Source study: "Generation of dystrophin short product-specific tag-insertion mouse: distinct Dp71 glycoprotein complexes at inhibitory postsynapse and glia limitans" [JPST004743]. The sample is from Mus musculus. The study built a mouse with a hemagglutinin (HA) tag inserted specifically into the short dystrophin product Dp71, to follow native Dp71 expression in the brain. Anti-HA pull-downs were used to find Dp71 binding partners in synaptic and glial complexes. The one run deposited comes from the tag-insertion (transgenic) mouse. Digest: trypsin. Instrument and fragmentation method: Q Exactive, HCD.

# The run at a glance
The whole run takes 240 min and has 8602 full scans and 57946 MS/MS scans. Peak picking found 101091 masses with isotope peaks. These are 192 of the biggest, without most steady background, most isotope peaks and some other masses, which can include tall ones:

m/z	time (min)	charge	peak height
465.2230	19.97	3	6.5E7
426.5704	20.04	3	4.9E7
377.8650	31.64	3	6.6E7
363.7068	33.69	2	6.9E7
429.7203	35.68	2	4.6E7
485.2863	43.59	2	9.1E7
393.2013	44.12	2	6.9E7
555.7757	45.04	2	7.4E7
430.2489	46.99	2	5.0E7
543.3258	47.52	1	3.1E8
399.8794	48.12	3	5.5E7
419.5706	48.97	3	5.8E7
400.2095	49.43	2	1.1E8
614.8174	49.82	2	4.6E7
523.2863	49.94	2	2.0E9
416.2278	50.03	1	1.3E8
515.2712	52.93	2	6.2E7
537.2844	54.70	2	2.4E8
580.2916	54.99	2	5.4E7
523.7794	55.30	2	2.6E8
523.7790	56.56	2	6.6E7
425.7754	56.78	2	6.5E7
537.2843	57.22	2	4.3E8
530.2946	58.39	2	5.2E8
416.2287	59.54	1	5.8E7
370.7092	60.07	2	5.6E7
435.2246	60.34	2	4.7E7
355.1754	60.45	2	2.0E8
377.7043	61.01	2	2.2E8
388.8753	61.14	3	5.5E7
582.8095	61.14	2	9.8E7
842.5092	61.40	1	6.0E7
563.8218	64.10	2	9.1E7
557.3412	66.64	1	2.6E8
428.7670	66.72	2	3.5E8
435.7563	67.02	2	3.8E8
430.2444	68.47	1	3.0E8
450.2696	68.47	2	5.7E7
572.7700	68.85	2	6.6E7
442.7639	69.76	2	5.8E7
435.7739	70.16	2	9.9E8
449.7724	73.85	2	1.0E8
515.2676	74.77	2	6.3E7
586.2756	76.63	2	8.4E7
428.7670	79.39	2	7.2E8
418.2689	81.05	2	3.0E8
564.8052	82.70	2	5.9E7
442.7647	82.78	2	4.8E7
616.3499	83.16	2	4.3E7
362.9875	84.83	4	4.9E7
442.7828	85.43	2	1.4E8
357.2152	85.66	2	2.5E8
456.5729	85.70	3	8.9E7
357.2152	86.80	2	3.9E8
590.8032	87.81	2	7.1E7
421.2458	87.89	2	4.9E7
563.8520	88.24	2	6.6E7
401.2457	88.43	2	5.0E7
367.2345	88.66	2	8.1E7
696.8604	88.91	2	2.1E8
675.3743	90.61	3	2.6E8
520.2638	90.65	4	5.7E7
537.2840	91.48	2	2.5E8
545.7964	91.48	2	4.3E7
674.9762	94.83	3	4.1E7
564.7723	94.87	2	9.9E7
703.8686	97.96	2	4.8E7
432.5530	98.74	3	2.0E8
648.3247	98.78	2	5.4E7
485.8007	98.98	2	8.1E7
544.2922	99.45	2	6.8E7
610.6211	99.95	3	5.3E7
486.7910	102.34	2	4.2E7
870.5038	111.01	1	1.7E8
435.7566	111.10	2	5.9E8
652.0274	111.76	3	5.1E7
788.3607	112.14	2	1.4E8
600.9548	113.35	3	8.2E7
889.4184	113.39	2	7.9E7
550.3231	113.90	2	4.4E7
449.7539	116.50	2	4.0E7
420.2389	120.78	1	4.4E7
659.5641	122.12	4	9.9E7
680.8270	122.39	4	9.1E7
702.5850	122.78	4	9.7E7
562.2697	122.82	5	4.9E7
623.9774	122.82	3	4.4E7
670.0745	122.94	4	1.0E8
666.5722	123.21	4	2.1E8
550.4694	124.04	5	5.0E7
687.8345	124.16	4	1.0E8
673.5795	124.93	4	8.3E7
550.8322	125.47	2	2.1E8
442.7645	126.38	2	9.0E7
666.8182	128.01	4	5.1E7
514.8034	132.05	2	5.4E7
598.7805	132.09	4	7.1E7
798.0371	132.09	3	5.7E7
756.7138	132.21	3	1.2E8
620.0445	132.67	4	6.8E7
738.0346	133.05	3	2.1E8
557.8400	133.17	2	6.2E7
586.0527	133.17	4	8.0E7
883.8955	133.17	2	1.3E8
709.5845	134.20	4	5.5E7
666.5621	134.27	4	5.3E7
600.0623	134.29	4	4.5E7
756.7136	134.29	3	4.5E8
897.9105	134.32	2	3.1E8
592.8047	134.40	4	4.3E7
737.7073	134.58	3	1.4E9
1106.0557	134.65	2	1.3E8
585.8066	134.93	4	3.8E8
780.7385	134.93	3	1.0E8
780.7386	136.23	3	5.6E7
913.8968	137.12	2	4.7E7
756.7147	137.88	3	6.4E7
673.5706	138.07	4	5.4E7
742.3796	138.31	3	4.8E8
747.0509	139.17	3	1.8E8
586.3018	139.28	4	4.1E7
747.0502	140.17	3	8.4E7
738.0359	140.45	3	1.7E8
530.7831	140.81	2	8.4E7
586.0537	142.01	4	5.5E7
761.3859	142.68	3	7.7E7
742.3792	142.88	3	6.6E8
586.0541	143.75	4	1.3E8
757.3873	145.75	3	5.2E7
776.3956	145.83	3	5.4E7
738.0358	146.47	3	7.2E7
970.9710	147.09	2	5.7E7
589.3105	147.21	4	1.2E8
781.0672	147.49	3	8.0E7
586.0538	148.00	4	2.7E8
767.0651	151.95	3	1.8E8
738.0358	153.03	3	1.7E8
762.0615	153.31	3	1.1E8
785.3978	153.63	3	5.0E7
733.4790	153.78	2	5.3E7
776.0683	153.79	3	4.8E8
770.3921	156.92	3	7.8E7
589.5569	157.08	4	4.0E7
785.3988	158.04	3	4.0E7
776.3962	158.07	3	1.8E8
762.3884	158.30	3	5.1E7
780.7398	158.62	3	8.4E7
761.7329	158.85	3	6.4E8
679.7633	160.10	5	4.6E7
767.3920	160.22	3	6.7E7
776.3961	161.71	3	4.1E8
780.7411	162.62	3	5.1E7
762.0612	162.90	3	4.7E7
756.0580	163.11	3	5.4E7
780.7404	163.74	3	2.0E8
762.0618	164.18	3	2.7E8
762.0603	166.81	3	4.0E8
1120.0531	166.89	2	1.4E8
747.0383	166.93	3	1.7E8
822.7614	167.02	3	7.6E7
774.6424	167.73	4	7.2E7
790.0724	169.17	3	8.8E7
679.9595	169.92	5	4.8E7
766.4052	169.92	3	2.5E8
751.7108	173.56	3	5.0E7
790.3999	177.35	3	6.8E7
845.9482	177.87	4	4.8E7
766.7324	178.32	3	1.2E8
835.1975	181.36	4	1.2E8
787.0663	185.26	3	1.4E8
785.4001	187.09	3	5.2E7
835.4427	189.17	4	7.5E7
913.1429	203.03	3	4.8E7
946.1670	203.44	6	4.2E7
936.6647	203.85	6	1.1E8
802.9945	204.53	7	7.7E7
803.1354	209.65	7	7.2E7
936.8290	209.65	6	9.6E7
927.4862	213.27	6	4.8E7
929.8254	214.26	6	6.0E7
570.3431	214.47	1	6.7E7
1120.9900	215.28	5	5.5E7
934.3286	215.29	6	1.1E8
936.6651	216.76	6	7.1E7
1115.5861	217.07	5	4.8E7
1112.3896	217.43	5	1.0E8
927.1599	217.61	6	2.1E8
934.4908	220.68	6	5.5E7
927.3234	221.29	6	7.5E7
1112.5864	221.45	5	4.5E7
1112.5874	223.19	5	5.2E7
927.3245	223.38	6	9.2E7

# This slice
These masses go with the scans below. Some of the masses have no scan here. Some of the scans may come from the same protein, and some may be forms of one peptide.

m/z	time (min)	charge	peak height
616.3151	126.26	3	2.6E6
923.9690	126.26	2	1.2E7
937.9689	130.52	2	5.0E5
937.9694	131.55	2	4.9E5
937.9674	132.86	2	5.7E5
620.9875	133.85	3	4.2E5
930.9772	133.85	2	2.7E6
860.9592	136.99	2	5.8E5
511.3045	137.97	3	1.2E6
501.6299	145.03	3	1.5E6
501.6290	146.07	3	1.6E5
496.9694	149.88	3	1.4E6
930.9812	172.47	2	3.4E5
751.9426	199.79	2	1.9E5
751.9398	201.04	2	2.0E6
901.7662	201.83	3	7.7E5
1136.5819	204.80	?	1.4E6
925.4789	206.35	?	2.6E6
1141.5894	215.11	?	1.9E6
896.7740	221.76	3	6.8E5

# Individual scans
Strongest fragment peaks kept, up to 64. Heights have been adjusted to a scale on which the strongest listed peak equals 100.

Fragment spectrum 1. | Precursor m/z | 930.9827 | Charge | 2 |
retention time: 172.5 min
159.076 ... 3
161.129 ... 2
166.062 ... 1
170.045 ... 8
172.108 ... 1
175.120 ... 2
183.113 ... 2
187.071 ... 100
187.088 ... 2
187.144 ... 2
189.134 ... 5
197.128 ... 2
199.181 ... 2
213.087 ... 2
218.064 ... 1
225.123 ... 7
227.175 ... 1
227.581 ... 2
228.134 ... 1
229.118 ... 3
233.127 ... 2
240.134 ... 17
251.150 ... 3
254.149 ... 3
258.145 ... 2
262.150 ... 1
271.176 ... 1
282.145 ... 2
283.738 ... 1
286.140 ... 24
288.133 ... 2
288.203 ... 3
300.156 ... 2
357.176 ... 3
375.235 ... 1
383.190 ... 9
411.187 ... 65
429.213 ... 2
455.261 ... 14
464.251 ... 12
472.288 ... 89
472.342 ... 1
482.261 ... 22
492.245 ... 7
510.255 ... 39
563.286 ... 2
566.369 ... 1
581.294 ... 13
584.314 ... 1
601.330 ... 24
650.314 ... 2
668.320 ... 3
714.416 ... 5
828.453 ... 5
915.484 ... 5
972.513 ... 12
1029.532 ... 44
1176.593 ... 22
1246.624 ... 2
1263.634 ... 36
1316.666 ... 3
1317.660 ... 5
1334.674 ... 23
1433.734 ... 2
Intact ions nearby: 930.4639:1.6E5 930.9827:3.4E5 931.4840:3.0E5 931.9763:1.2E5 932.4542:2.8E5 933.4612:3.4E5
Best hit: QLGEVASFGGSNIEPSVR[Methyl] [90%]
Source protein: Dystrophin (Dmd, P11531)
Peak annotations:
mz,ion
187.07,int(GE)
472.29,y4
411.19,b4-NH3
1029.53,y10
510.26,b5-NH3
1263.63,y12
286.14,int(GEV)
601.33,y5
1334.67,y13
1176.59,y11
240.13,int(VAS-H2O)
455.26,y4-NH3
581.29,b6-NH3
972.51,y9
225.12,b2-NH3
189.13,y1
828.45,y7
714.42,y6
1317.66,y13-NH3
915.48,y8
229.12,int(EV)
357.18,int(NIE)
668.32,b7-NH3
288.20,y2
159.08,int(AS)
1316.67,y13-H2O
258.15,int(VAS)
1246.62,y12-NH3
282.15,b3-NH3
1433.73,y14
300.16,int(LGE)
375.24,y3
172.11,y1-NH3
271.18,a3
228.13,int(NI)

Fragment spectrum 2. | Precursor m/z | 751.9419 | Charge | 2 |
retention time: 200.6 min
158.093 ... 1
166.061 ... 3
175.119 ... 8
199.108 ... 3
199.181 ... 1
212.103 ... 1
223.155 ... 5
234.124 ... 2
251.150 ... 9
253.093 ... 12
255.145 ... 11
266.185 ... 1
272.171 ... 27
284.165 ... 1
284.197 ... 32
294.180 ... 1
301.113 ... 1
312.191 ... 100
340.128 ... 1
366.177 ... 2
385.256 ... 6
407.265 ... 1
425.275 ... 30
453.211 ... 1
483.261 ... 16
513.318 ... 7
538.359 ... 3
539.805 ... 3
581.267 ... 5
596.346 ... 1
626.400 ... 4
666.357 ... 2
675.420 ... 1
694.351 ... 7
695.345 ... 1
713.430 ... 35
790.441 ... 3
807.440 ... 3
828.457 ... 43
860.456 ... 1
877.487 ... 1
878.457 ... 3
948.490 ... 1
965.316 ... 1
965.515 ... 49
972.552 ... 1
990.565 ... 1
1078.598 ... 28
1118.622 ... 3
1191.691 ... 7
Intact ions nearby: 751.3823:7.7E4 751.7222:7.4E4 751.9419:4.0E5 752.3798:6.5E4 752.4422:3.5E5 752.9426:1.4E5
Best hit: [Formyl]-LGLLLHDSIQIPR [90%]
Source protein: Dystrophin (Dmd, P11531)
Peak annotations:
mz,ion
312.19,b3
965.52,y8
828.46,y7
713.43,y6
284.20,a3
425.28,b4
1078.60,y9
272.17,y2
483.26,y8++
253.09,int(HD)
255.15,y2-NH3
251.15,int(LH)
175.12,y1
1191.69,y10
513.32,y4
385.26,y3
223.16,int(LH-CO)
626.40,y5
1118.62,b10
199.11,b2
539.81,y9++
538.36,b5
790.44,b7
366.18,int(LHD)
948.49,y8-NH3
877.49,b8
675.42,b6
294.18,b3-H2O
990.57,b9
596.35,y10++
407.27,b4-H2O
453.21,int(LHDS)
972.55,b9-H2O
340.13,int(HDS)
158.09,y1-NH3

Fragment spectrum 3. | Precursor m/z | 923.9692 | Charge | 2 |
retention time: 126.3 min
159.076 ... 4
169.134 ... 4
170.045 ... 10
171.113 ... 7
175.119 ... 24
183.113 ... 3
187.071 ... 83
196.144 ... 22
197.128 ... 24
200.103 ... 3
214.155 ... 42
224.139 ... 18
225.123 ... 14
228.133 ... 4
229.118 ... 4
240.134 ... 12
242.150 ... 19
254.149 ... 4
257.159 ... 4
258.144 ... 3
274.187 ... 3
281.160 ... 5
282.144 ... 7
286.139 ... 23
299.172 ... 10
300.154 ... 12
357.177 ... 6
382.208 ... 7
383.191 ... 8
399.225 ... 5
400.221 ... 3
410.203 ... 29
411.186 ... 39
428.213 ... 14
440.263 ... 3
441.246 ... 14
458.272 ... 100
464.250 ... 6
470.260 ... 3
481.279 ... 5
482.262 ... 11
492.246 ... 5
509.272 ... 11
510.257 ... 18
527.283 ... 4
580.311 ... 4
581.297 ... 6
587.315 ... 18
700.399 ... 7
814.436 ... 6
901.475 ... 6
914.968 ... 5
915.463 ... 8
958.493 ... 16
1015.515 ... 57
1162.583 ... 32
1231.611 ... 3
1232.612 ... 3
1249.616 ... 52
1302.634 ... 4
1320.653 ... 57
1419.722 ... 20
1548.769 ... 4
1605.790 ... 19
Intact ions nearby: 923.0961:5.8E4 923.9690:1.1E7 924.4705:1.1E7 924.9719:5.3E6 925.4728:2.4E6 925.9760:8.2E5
Relative to scan 1, this peptide measures about 14.03 Da lighter. Moved by the same mass: that scan's y4 to 458.27, y5 to 587.32, y6 to 700.40, y7 to 814.44, y8 to 901.48.
Best hit: QLGEVASFGGSNIEPSVR [99%]
Source protein: Dystrophin (Dmd, P11531)
Peak annotations:
mz,ion
458.27,y4
187.07,int(GE)
1015.52,y10
1320.65,y13
1249.62,y12
214.16,a2
411.19,b4-NH3
1162.58,y11
410.20,b4-H2O
175.12,y1
286.14,int(GEV)
1419.72,y14
242.15,b2
1605.79,y16
510.26,b5-NH3
224.14,b2-H2O
587.32,y5
958.49,y9
225.12,b2-NH3
428.21,b4
441.25,y4-NH3
240.13,int(VAS-H2O)
300.15,int(LGE)
509.27,b5-H2O
299.17,b3
915.46,parent-NH3++
700.40,y6
282.14,b3-NH3
171.11,int(LG)
901.48,y8
814.44,y7
357.18,int(NIE)
581.30,b6-NH3
914.97,parent-H2O++
399.23,int(LGEV)
281.16,b3-H2O
159.08,int(AS)
527.28,b5
580.31,b6-H2O
1302.63,y13-H2O
1548.77,y15
229.12,int(EV)
228.13,int(NI)
257.16,y2-NH3
258.14,int(VAS)
1232.61,y12-H2O isotope
1231.61,y12-H2O
440.26,y4-H2O
274.19,y2
400.22,a4

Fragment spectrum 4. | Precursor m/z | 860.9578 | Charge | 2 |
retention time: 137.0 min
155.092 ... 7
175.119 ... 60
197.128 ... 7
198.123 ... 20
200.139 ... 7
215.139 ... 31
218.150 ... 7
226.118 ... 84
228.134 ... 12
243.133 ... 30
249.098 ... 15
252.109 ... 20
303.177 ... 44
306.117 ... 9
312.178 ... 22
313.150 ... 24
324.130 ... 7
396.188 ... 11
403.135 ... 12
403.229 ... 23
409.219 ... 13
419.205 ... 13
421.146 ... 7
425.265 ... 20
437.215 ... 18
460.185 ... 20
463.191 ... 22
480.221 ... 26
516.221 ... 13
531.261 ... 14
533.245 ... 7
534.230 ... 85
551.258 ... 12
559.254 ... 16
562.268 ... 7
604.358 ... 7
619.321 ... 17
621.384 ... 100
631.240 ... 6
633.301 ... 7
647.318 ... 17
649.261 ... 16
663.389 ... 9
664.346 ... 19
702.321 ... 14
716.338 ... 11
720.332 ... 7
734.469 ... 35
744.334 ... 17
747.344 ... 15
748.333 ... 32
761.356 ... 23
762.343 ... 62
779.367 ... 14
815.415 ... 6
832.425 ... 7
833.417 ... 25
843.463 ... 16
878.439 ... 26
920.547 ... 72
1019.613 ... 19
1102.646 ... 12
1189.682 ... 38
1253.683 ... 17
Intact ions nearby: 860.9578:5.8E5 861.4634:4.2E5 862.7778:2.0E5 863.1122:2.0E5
Best hit: LEPQSM[Oxidation]VWLPVLHR [90%]
Source protein: Dystrophin (Dmd, P11531)
Peak annotations:
mz,ion
621.38,y5
920.55,y7
175.12,y1
1189.68,y10-CH4SO
734.47,y6
215.14,a2
243.13,b2
313.15,int(PQS)
312.18,y2
425.27,y3
460.19,int(PQSM[Oxidation])
1019.61,y8
1253.68,y10
559.25,int(PQSM[Oxidation]V)
1102.65,y9-CH4SO
604.36,y5-NH3

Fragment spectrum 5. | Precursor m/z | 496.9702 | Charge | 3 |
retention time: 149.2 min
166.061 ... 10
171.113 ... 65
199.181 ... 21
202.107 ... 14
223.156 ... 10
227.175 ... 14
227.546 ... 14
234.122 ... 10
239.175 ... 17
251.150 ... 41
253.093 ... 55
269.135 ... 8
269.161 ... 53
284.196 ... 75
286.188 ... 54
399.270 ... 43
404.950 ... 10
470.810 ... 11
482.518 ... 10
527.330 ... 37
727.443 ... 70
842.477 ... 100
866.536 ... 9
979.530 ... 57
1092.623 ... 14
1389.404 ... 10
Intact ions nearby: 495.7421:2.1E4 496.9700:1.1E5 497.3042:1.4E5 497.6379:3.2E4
Best hit: LGLLLHDSIQIPR[Methyl] [90%]
Source protein: Dystrophin (Dmd, P11531)
Peak annotations:
mz,ion
842.48,y7
284.20,b3
727.44,y6
171.11,b2
979.53,y8
253.09,int(HD)
286.19,y2
269.16,y2-NH3
399.27,y3
251.15,int(LH)
527.33,y4
199.18,int(LL-CO)
1092.62,y9
227.18,int(LL)
223.16,int(LH-CO)

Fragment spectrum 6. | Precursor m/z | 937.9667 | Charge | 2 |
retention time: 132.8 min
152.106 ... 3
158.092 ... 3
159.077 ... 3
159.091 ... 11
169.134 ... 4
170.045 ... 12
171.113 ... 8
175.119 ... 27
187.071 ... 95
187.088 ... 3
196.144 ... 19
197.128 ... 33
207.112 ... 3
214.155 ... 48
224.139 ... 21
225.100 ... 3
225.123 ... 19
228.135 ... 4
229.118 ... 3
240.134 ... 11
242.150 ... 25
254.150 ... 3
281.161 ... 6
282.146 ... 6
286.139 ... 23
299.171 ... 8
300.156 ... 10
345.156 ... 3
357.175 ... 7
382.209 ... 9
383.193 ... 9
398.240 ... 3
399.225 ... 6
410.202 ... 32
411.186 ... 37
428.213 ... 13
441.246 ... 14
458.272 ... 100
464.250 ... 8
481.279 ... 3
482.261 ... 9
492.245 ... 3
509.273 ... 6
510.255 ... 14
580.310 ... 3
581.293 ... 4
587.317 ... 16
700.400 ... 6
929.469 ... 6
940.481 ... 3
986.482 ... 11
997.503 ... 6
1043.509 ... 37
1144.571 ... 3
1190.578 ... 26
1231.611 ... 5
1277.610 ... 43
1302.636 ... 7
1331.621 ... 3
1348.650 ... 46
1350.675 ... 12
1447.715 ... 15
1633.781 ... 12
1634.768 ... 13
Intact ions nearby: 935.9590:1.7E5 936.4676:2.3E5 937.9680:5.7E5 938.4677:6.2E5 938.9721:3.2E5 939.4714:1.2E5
Relative to scan 3, the neutral mass is about 27.99 Da heavier. The peaks in common include scan 3's b2, b3, b4, y1, y4, y5 and y6. Shifted by that mass: that scan's y8 to 929.47, y9 to 986.48, y10 to 1043.51, y11 to 1190.58, y12 to 1277.61.
Best hit: QLGEVASFGGS[Formyl]NIEPSVR [90%]
Source protein: Dystrophin (Dmd, P11531)
Peak annotations:
mz,ion
458.27,y4
187.07,int(GE)
214.16,a2
1348.65,y13
1277.61,y12
1043.51,y10
411.19,b4-NH3
410.20,b4-H2O
175.12,y1
1190.58,y11
242.15,b2
286.14,int(GEV)
224.14,b2-H2O
225.12,b2-NH3
587.32,y5
1447.72,y14
441.25,y4-NH3
510.26,b5-NH3
428.21,b4
1633.78,y16
986.48,y9
300.16,int(LGE)
171.11,int(LG)
299.17,b3
357.18,int(NIE)
509.27,b5-H2O
929.47,y8
282.15,b3-NH3
700.40,y6
399.23,int(LGEV)
281.16,b3-H2O
228.14,int(NI)
581.29,b6-NH3
580.31,b6-H2O
1331.62,y13-NH3
158.09,y1-NH3
159.08,int(AS)
229.12,int(EV)

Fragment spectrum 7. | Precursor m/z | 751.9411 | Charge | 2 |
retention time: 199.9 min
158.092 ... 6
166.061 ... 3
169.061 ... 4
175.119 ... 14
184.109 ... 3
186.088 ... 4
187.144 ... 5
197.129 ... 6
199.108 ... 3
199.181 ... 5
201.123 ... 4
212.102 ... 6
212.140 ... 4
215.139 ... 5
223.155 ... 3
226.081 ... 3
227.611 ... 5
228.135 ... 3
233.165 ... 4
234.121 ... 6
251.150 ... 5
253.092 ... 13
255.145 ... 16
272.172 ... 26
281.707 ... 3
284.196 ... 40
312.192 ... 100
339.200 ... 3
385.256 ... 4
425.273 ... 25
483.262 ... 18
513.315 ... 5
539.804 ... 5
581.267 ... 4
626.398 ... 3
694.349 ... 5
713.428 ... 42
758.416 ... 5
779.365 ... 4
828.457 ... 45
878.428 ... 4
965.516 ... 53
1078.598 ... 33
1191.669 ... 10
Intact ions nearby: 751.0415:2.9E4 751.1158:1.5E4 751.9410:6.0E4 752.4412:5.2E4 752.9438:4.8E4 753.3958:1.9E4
The same precursor as scan 2. Recurring here: that scan's y4, y5, y6, y7, y8, y8++, y9 and y9++.
Best hit: [Formyl]-LGLLLHDSIQIPR [90%]
Source protein: Dystrophin (Dmd, P11531)
Peak annotations:
mz,ion
312.19,b3
965.52,y8
828.46,y7
713.43,y6
284.20,a3
1078.60,y9
272.17,y2
425.27,b4
483.26,y8++
255.15,y2-NH3
175.12,y1
253.09,int(HD)
158.09,y1-NH3
251.15,int(LH)
513.32,y4
539.80,y9++
201.12,int(SI)
385.26,y3
223.16,int(LH-CO)
339.20,int(QIP)
626.40,y5
199.11,b2

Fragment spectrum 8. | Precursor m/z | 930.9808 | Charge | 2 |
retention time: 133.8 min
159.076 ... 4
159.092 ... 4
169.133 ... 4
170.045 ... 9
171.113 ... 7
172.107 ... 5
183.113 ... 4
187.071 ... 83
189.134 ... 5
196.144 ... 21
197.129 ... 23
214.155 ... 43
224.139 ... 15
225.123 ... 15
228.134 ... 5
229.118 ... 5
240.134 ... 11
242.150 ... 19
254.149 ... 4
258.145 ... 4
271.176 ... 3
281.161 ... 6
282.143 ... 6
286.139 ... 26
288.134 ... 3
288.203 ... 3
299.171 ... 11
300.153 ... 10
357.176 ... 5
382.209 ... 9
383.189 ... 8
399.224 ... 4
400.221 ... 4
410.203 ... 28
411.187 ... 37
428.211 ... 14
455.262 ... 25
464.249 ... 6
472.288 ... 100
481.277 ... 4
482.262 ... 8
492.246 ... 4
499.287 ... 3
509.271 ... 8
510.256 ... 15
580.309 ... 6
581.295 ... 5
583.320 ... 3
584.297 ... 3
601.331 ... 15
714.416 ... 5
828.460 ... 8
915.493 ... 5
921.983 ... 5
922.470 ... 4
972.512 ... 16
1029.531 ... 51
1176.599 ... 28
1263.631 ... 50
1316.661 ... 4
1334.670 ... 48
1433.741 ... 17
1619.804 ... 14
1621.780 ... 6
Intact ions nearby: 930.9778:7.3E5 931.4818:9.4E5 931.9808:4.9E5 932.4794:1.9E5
Same precursor as scan 1, but 39 min earlier. Shared peaks include scan 1's y7, y8, y9, y10, y11, y12, y13 and y14.
Best hit: QLGEVASFGGSNIEPSVR[Methyl] [90%]
Source protein: Dystrophin (Dmd, P11531)
Peak annotations:
mz,ion
472.29,y4
187.07,int(GE)
1029.53,y10
1263.63,y12
1334.67,y13
214.16,a2
411.19,b4-NH3
410.20,b4-H2O
1176.60,y11
286.14,int(GEV)
455.26,y4-NH3
242.15,b2
1433.74,y14
972.51,y9
224.14,b2-H2O
510.26,b5-NH3
601.33,y5
225.12,b2-NH3
428.21,b4
1619.80,y16
240.13,int(VAS-H2O)
299.17,b3
300.15,int(LGE)
509.27,b5-H2O
828.46,y7
171.11,int(LG)
580.31,b6-H2O
282.14,b3-NH3
281.16,b3-H2O
357.18,int(NIE)
581.30,b6-NH3
915.49,y8
189.13,y1
172.11,y1-NH3
229.12,int(EV)
714.42,y6
228.13,int(NI)
159.08,int(AS)
1316.66,y13-H2O
399.22,int(LGEV)
922.47,parent-NH3++
400.22,a4
258.15,int(VAS)
288.20,y2
271.18,a3
583.32,y5-H2O

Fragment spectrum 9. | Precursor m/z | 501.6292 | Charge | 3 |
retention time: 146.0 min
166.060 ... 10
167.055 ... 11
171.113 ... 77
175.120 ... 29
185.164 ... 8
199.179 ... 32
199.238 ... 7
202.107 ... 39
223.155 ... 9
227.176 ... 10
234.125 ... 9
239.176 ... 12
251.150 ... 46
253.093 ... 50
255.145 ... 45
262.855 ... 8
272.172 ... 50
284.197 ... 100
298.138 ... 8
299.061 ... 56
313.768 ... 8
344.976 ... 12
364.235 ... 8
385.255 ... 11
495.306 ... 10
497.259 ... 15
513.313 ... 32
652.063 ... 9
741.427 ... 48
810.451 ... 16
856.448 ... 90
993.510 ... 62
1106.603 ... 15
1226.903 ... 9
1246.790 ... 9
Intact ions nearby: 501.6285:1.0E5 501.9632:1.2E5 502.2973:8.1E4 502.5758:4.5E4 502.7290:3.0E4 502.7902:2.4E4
Same neutral mass as scan 7, at another charge, but 54 min earlier. A modification may sit on another residue here, which would move the fragments between the two sites. The peaks in common include that scan's y1, y2, y3 and y4.
Best hit: LGLLLHDS[Formyl]IQIPR [90%]
Source protein: Dystrophin (Dmd, P11531)
Peak annotations:
mz,ion
284.20,b3
856.45,y7
171.11,b2
993.51,y8
272.17,y2
253.09,int(HD)
741.43,y6
251.15,int(LH)
255.15,y2-NH3
513.31,y4
199.18,int(LL-CO)
175.12,y1
1106.60,y9
497.26,y8++
385.26,y3
495.31,y4-H2O
227.18,int(LL)
223.16,int(LH-CO)
364.24,int(LLH)

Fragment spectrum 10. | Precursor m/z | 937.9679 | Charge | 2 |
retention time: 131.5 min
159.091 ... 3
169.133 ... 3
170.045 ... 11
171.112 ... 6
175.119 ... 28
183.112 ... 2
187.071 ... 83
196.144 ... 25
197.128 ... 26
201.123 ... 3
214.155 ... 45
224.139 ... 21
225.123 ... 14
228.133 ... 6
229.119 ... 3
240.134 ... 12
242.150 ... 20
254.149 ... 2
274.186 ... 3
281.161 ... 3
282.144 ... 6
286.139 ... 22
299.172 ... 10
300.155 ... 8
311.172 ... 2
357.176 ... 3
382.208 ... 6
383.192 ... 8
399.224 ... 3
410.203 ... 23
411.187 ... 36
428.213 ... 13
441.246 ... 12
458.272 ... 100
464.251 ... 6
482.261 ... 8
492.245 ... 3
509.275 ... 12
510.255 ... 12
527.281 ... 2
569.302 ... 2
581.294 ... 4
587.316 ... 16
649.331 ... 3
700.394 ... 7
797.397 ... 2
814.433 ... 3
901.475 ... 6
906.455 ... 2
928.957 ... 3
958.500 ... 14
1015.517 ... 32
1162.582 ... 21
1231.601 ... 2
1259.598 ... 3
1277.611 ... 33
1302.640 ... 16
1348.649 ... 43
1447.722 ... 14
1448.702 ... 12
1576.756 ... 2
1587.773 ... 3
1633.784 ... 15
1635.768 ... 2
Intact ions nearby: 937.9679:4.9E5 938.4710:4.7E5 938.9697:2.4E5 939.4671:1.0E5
The same precursor as scan 6. A modification may sit on another residue here, which would move the fragments between the two sites. The peaks in common include scan 6's y1, y4, y5, y6, y12, y13, y14 and y16.
Best hit: QLGEVAS[Formyl]FGGSNIEPSVR [90%]
Source protein: Dystrophin (Dmd, P11531)
Peak annotations:
mz,ion
458.27,y4
187.07,int(GE)
214.16,a2
1348.65,y13
411.19,b4-NH3
1277.61,y12
1015.52,y10
175.12,y1
410.20,b4-H2O
286.14,int(GEV)
224.14,b2-H2O
1162.58,y11
242.15,b2
587.32,y5
1633.78,y16
225.12,b2-NH3
1447.72,y14
958.50,y9
428.21,b4
510.26,b5-NH3
441.25,y4-NH3
509.28,b5-H2O
299.17,b3
300.16,int(LGE)
700.39,y6
171.11,int(LG)
901.48,y8
228.13,int(NI)
282.14,b3-NH3
581.29,b6-NH3
201.12,int(EV-CO)
814.43,y7
1259.60,y12-H2O
399.22,int(LGEV)
229.12,int(EV)
274.19,y2
357.18,int(NIE)
928.96,parent-H2O++
281.16,b3-H2O
1576.76,y15
527.28,b5
569.30,y5-H2O

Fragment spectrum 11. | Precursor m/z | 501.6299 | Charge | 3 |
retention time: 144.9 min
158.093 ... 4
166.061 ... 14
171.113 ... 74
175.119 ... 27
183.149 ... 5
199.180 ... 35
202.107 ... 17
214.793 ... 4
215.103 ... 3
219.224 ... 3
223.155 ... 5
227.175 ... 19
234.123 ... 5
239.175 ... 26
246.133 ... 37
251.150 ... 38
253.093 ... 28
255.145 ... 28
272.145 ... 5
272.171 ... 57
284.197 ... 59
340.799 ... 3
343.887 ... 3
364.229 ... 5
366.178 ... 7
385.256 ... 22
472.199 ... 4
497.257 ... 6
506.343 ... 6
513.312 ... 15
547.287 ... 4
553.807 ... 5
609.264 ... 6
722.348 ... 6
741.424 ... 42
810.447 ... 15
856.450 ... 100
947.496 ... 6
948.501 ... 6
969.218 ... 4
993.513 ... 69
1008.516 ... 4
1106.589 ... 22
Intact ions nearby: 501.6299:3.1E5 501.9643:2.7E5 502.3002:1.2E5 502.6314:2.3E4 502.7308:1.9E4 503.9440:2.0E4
The same neutral mass as scan 7, in a different charge state, but 55 min earlier. A modification may sit on another residue here, which would move the fragments between the two sites. The peaks in common include scan 7's y1, y2, y3 and y4.
Best hit: LGLLLHDS[Formyl]IQIPR [90%]
Source protein: Dystrophin (Dmd, P11531)
Peak annotations:
mz,ion
856.45,y7
171.11,b2
993.51,y8
284.20,b3
272.17,y2
741.42,y6
251.15,int(LH)
199.18,int(LL-CO)
253.09,int(HD)
255.15,y2-NH3
175.12,y1
385.26,y3
1106.59,y9
227.18,int(LL)
513.31,y4
366.18,int(LHD)
497.26,y8++
223.16,int(LH-CO)
553.81,y9++
158.09,y1-NH3

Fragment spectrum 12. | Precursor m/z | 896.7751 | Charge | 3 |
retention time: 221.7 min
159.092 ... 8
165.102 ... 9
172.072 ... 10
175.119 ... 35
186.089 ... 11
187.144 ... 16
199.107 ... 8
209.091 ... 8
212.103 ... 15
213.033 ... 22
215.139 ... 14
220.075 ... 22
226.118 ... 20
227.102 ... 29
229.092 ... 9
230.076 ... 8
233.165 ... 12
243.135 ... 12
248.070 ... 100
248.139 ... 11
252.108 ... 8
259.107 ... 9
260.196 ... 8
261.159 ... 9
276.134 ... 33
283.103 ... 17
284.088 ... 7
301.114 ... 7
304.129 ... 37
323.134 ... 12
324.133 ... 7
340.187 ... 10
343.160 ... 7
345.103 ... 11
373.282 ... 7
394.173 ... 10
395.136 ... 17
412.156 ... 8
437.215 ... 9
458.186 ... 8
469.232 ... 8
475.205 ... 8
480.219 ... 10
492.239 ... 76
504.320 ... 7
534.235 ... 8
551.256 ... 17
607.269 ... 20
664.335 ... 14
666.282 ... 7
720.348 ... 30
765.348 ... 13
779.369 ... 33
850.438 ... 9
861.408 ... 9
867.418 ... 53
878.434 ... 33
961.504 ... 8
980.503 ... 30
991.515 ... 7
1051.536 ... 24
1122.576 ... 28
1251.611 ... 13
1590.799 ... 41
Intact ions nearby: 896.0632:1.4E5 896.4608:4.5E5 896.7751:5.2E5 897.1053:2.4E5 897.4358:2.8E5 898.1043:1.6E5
Best hit: SC[Carbamidomethyl]FQFANNKPEIEAALFLDWMR picked at isotope +1 [80%]
Source protein: Dystrophin (Dmd, P11531), if the peptide is right
Peak annotations:
mz,ion
248.07,b2
492.24,y3
867.42,y6
1590.80,y13
175.12,y1
276.13,int(FQ)
980.50,y7
720.35,y5
227.10,int(PE)
1122.58,y9
1051.54,y8
220.08,a2
607.27,y4
395.14,b3
215.14,int(EI-CO)
1251.61,y10
233.17,int(LF-CO)
243.14,int(EI)
248.14,int(FQ-CO)
186.09,int(AN)
340.19,int(PEI)
261.16,int(LF)
229.09,int(NN)
159.09,immonium W
199.11,int(PE-CO)
469.23,int(PEIE)
209.09,int(PE-H2O)

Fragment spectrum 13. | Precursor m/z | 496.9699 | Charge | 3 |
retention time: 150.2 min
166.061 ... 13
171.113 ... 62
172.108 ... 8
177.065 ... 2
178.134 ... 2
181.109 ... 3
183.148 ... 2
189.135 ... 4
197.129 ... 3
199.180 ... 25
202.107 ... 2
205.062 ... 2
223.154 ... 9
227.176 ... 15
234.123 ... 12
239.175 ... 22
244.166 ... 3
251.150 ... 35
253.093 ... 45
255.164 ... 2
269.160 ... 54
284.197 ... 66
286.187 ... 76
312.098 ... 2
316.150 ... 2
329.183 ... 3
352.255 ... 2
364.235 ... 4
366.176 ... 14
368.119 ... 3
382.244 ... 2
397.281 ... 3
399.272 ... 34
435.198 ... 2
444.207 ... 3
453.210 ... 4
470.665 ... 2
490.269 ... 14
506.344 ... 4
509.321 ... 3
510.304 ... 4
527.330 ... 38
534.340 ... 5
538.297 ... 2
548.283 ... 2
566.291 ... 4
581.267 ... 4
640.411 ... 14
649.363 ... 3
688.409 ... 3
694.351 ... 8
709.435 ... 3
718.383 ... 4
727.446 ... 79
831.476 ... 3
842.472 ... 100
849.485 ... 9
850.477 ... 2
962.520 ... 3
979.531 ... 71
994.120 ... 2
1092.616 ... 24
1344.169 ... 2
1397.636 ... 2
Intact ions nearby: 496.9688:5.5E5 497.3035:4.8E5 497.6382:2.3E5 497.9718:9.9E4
The same precursor as scan 5. Shared peaks include that scan's b3, y2, y3, y4, y6, y7, y8 and y9.
Best hit: LGLLLHDSIQIPR[Methyl] [90%]
Source protein: Dystrophin (Dmd, P11531)
Peak annotations:
mz,ion
842.47,y7
727.45,y6
286.19,y2
979.53,y8
284.20,b3
171.11,b2
269.16,y2-NH3
253.09,int(HD)
527.33,y4
251.15,int(LH)
399.27,y3
199.18,int(LL-CO)
1092.62,y9
227.18,int(LL)
640.41,y5
366.18,int(LHD)
490.27,y8++
223.15,int(LH-CO)
849.49,b8
172.11,y1-NH3
364.24,int(LLH)
453.21,int(LHDS)
510.30,y4-NH3
189.14,y1
397.28,b4
329.18,int(SIQ)
688.41,y12++
444.21,int(DSIQ)
831.48,b8-H2O
509.32,y4-H2O
709.44,y6-H2O
538.30,y9-NH3++
382.24,y3-NH3
316.15,int(DSI)

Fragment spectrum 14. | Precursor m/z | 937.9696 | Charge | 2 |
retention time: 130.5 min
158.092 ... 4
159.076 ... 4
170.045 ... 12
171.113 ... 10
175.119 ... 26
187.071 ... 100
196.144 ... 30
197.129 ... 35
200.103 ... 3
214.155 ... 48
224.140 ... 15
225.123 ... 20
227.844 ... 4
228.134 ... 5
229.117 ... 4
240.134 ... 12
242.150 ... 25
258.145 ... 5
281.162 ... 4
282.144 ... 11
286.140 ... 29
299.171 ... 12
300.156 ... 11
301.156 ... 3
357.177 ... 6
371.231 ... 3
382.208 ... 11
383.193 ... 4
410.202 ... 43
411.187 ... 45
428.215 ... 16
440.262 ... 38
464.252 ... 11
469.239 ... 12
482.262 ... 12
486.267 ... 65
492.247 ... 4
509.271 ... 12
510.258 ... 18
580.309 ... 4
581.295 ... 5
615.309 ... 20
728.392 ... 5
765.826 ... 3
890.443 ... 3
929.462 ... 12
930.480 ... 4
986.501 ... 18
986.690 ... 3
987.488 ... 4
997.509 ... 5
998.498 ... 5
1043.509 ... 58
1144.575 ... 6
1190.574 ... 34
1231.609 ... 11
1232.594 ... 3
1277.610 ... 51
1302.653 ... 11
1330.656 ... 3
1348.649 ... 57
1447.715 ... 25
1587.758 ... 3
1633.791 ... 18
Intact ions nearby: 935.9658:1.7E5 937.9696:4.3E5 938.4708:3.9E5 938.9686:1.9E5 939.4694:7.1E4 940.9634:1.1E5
The same precursor as scan 10. A modification may sit on another residue here, which would move the fragments between the two sites. Shared peaks include scan 10's b2, b3, b4, y1, y12, y13, y14 and y16.
Best hit: QLGEVASFGGSNIEPS[Formyl]VR [85%]
Source protein: Dystrophin (Dmd, P11531)
Peak annotations:
mz,ion
187.07,int(GE)
486.27,y4
1043.51,y10
1348.65,y13
1277.61,y12
214.16,a2
411.19,b4-NH3
410.20,b4-H2O
1190.57,y11
286.14,int(GEV)
175.12,y1
1447.72,y14
242.15,b2
225.12,b2-NH3
615.31,y5
510.26,b5-NH3
986.50,y9
1633.79,y16
428.22,b4
224.14,b2-H2O
469.24,y4-NH3
929.46,y8
509.27,b5-H2O
299.17,b3
240.13,int(VAS-H2O)
300.16,int(LGE)
282.14,b3-NH3
171.11,int(LG)
357.18,int(NIE)
228.13,int(NI)
581.30,b6-NH3
258.15,int(VAS)
728.39,y6
281.16,b3-H2O
229.12,int(EV)
580.31,b6-H2O
158.09,y1-NH3
159.08,int(AS)

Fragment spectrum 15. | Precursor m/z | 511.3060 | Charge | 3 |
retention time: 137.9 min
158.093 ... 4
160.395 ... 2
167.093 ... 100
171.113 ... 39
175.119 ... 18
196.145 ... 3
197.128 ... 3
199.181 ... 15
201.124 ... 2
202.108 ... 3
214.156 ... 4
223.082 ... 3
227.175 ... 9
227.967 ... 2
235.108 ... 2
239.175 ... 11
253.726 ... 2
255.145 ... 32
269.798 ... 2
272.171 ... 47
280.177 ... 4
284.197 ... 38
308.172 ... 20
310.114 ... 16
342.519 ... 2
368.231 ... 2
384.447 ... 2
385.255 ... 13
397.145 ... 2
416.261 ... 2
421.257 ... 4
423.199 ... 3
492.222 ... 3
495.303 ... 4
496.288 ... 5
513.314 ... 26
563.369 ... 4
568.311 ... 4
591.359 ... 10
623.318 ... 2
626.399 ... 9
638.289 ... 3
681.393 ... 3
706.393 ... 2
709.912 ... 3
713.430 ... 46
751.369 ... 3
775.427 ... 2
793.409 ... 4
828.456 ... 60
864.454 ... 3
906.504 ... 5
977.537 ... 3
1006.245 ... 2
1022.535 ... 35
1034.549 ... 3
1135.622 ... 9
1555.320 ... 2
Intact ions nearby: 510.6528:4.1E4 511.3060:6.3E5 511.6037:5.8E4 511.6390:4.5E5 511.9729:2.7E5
Relative to scan 2, this peptide measures about 29.03 Da heavier. The peaks in common include scan 2's y1, y2, y3, y4, y5, y6 and y7. Shifted by that mass: that scan's b8 to 906.50.
Best hit: LGLLLH[Carbamidomethyl]DSIQIPR [90%]
Source protein: Dystrophin (Dmd, P11531)
Peak annotations:
mz,ion
828.46,y7
272.17,y2
713.43,y6
171.11,b2
284.20,b3
1022.54,y8
255.15,y2-NH3
513.31,y4
308.17,int(LH[Carbamidomethyl])
175.12,y1
310.11,int(H[Carbamidomethyl]D)
199.18,int(LL-CO)
385.26,y3
227.18,int(LL)
1135.62,y9
626.40,y5
496.29,y4-NH3
906.50,b8
495.30,y4-H2O
158.09,y1-NH3
568.31,y9++
280.18,int(LH[Carbamidomethyl]-CO)
421.26,int(LLH[Carbamidomethyl])
709.91,y12++
423.20,int(LH[Carbamidomethyl]D)
681.39,y11++
397.15,int(H[Carbamidomethyl]DS)
201.12,int(SI)
368.23,y3-NH3

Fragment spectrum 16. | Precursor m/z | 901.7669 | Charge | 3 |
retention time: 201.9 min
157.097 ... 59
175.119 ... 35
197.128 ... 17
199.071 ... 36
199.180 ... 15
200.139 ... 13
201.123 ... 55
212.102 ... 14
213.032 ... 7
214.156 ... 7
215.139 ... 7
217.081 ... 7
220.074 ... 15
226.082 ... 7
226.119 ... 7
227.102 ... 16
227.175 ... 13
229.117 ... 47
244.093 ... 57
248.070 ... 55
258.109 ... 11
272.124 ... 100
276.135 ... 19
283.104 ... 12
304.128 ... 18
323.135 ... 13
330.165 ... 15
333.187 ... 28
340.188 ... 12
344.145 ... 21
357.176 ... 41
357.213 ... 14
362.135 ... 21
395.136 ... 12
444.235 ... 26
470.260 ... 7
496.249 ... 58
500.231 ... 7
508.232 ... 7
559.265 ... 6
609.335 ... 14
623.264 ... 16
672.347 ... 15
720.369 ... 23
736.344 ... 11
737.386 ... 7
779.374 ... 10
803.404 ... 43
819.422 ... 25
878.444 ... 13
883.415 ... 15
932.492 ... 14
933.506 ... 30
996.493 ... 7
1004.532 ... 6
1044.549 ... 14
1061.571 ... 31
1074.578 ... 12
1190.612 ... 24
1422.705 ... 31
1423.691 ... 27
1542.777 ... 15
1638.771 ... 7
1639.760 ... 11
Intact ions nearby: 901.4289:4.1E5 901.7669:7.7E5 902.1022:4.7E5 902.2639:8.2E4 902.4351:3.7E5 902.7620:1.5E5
Best hit: SC[Carbamidomethyl]FQFANNKPEIEAALFLDWM[Oxidation]R [90%]
Source protein: Dystrophin (Dmd, P11531)
Peak annotations:
mz,ion
248.07,b2
175.12,y1
444.24,y3-CH4SO
623.26,y4
883.42,y6
672.35,y5-CH4SO
220.07,a2
395.14,b3
1074.58,y9-CH4SO
736.34,y5
508.23,y3
996.49,y7
559.27,y4-CH4SO

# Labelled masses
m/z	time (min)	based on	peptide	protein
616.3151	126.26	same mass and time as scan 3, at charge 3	QLGEVASFGGSNIEPSVR	Dmd
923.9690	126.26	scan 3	QLGEVASFGGSNIEPSVR	Dmd
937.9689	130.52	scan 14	QLGEVASFGGSNIEPS[Formyl]VR	Dmd
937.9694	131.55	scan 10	QLGEVAS[Formyl]FGGSNIEPSVR	Dmd
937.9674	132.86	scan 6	QLGEVASFGGS[Formyl]NIEPSVR	Dmd
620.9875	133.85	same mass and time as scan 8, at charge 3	QLGEVASFGGSNIEPSVR[Methyl]	Dmd
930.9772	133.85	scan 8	QLGEVASFGGSNIEPSVR[Methyl]	Dmd
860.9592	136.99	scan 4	LEPQSM[Oxidation]VWLPVLHR	Dmd
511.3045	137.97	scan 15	LGLLLH[Carbamidomethyl]DSIQIPR	Dmd
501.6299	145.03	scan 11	LGLLLHDS[Formyl]IQIPR	Dmd
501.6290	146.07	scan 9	LGLLLHDS[Formyl]IQIPR	Dmd
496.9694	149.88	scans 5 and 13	LGLLLHDSIQIPR[Methyl]	Dmd
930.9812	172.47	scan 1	QLGEVASFGGSNIEPSVR[Methyl]	Dmd
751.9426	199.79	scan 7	[Formyl]-LGLLLHDSIQIPR	Dmd
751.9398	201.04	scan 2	[Formyl]-LGLLLHDSIQIPR	Dmd
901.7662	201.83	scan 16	SC[Carbamidomethyl]FQFANNKPEIEAALFLDWM[Oxidation]R	Dmd
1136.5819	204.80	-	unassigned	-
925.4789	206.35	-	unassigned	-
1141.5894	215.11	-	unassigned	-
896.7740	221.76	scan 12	SC[Carbamidomethyl]FQFANNKPEIEAALFLDWMR picked at isotope +1 (uncertain)	Dmd, if the peptide is right

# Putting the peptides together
- Scans 1, 2, 3, 4, 5, 6, 7, 8, 9, 10, 11, 13, 14, 15 and 16: 4 peptides of Dystrophin (Dmd, P11531). These scans cover residues 3227-3293 of its 3678 residues. Scan 12 may belong here too.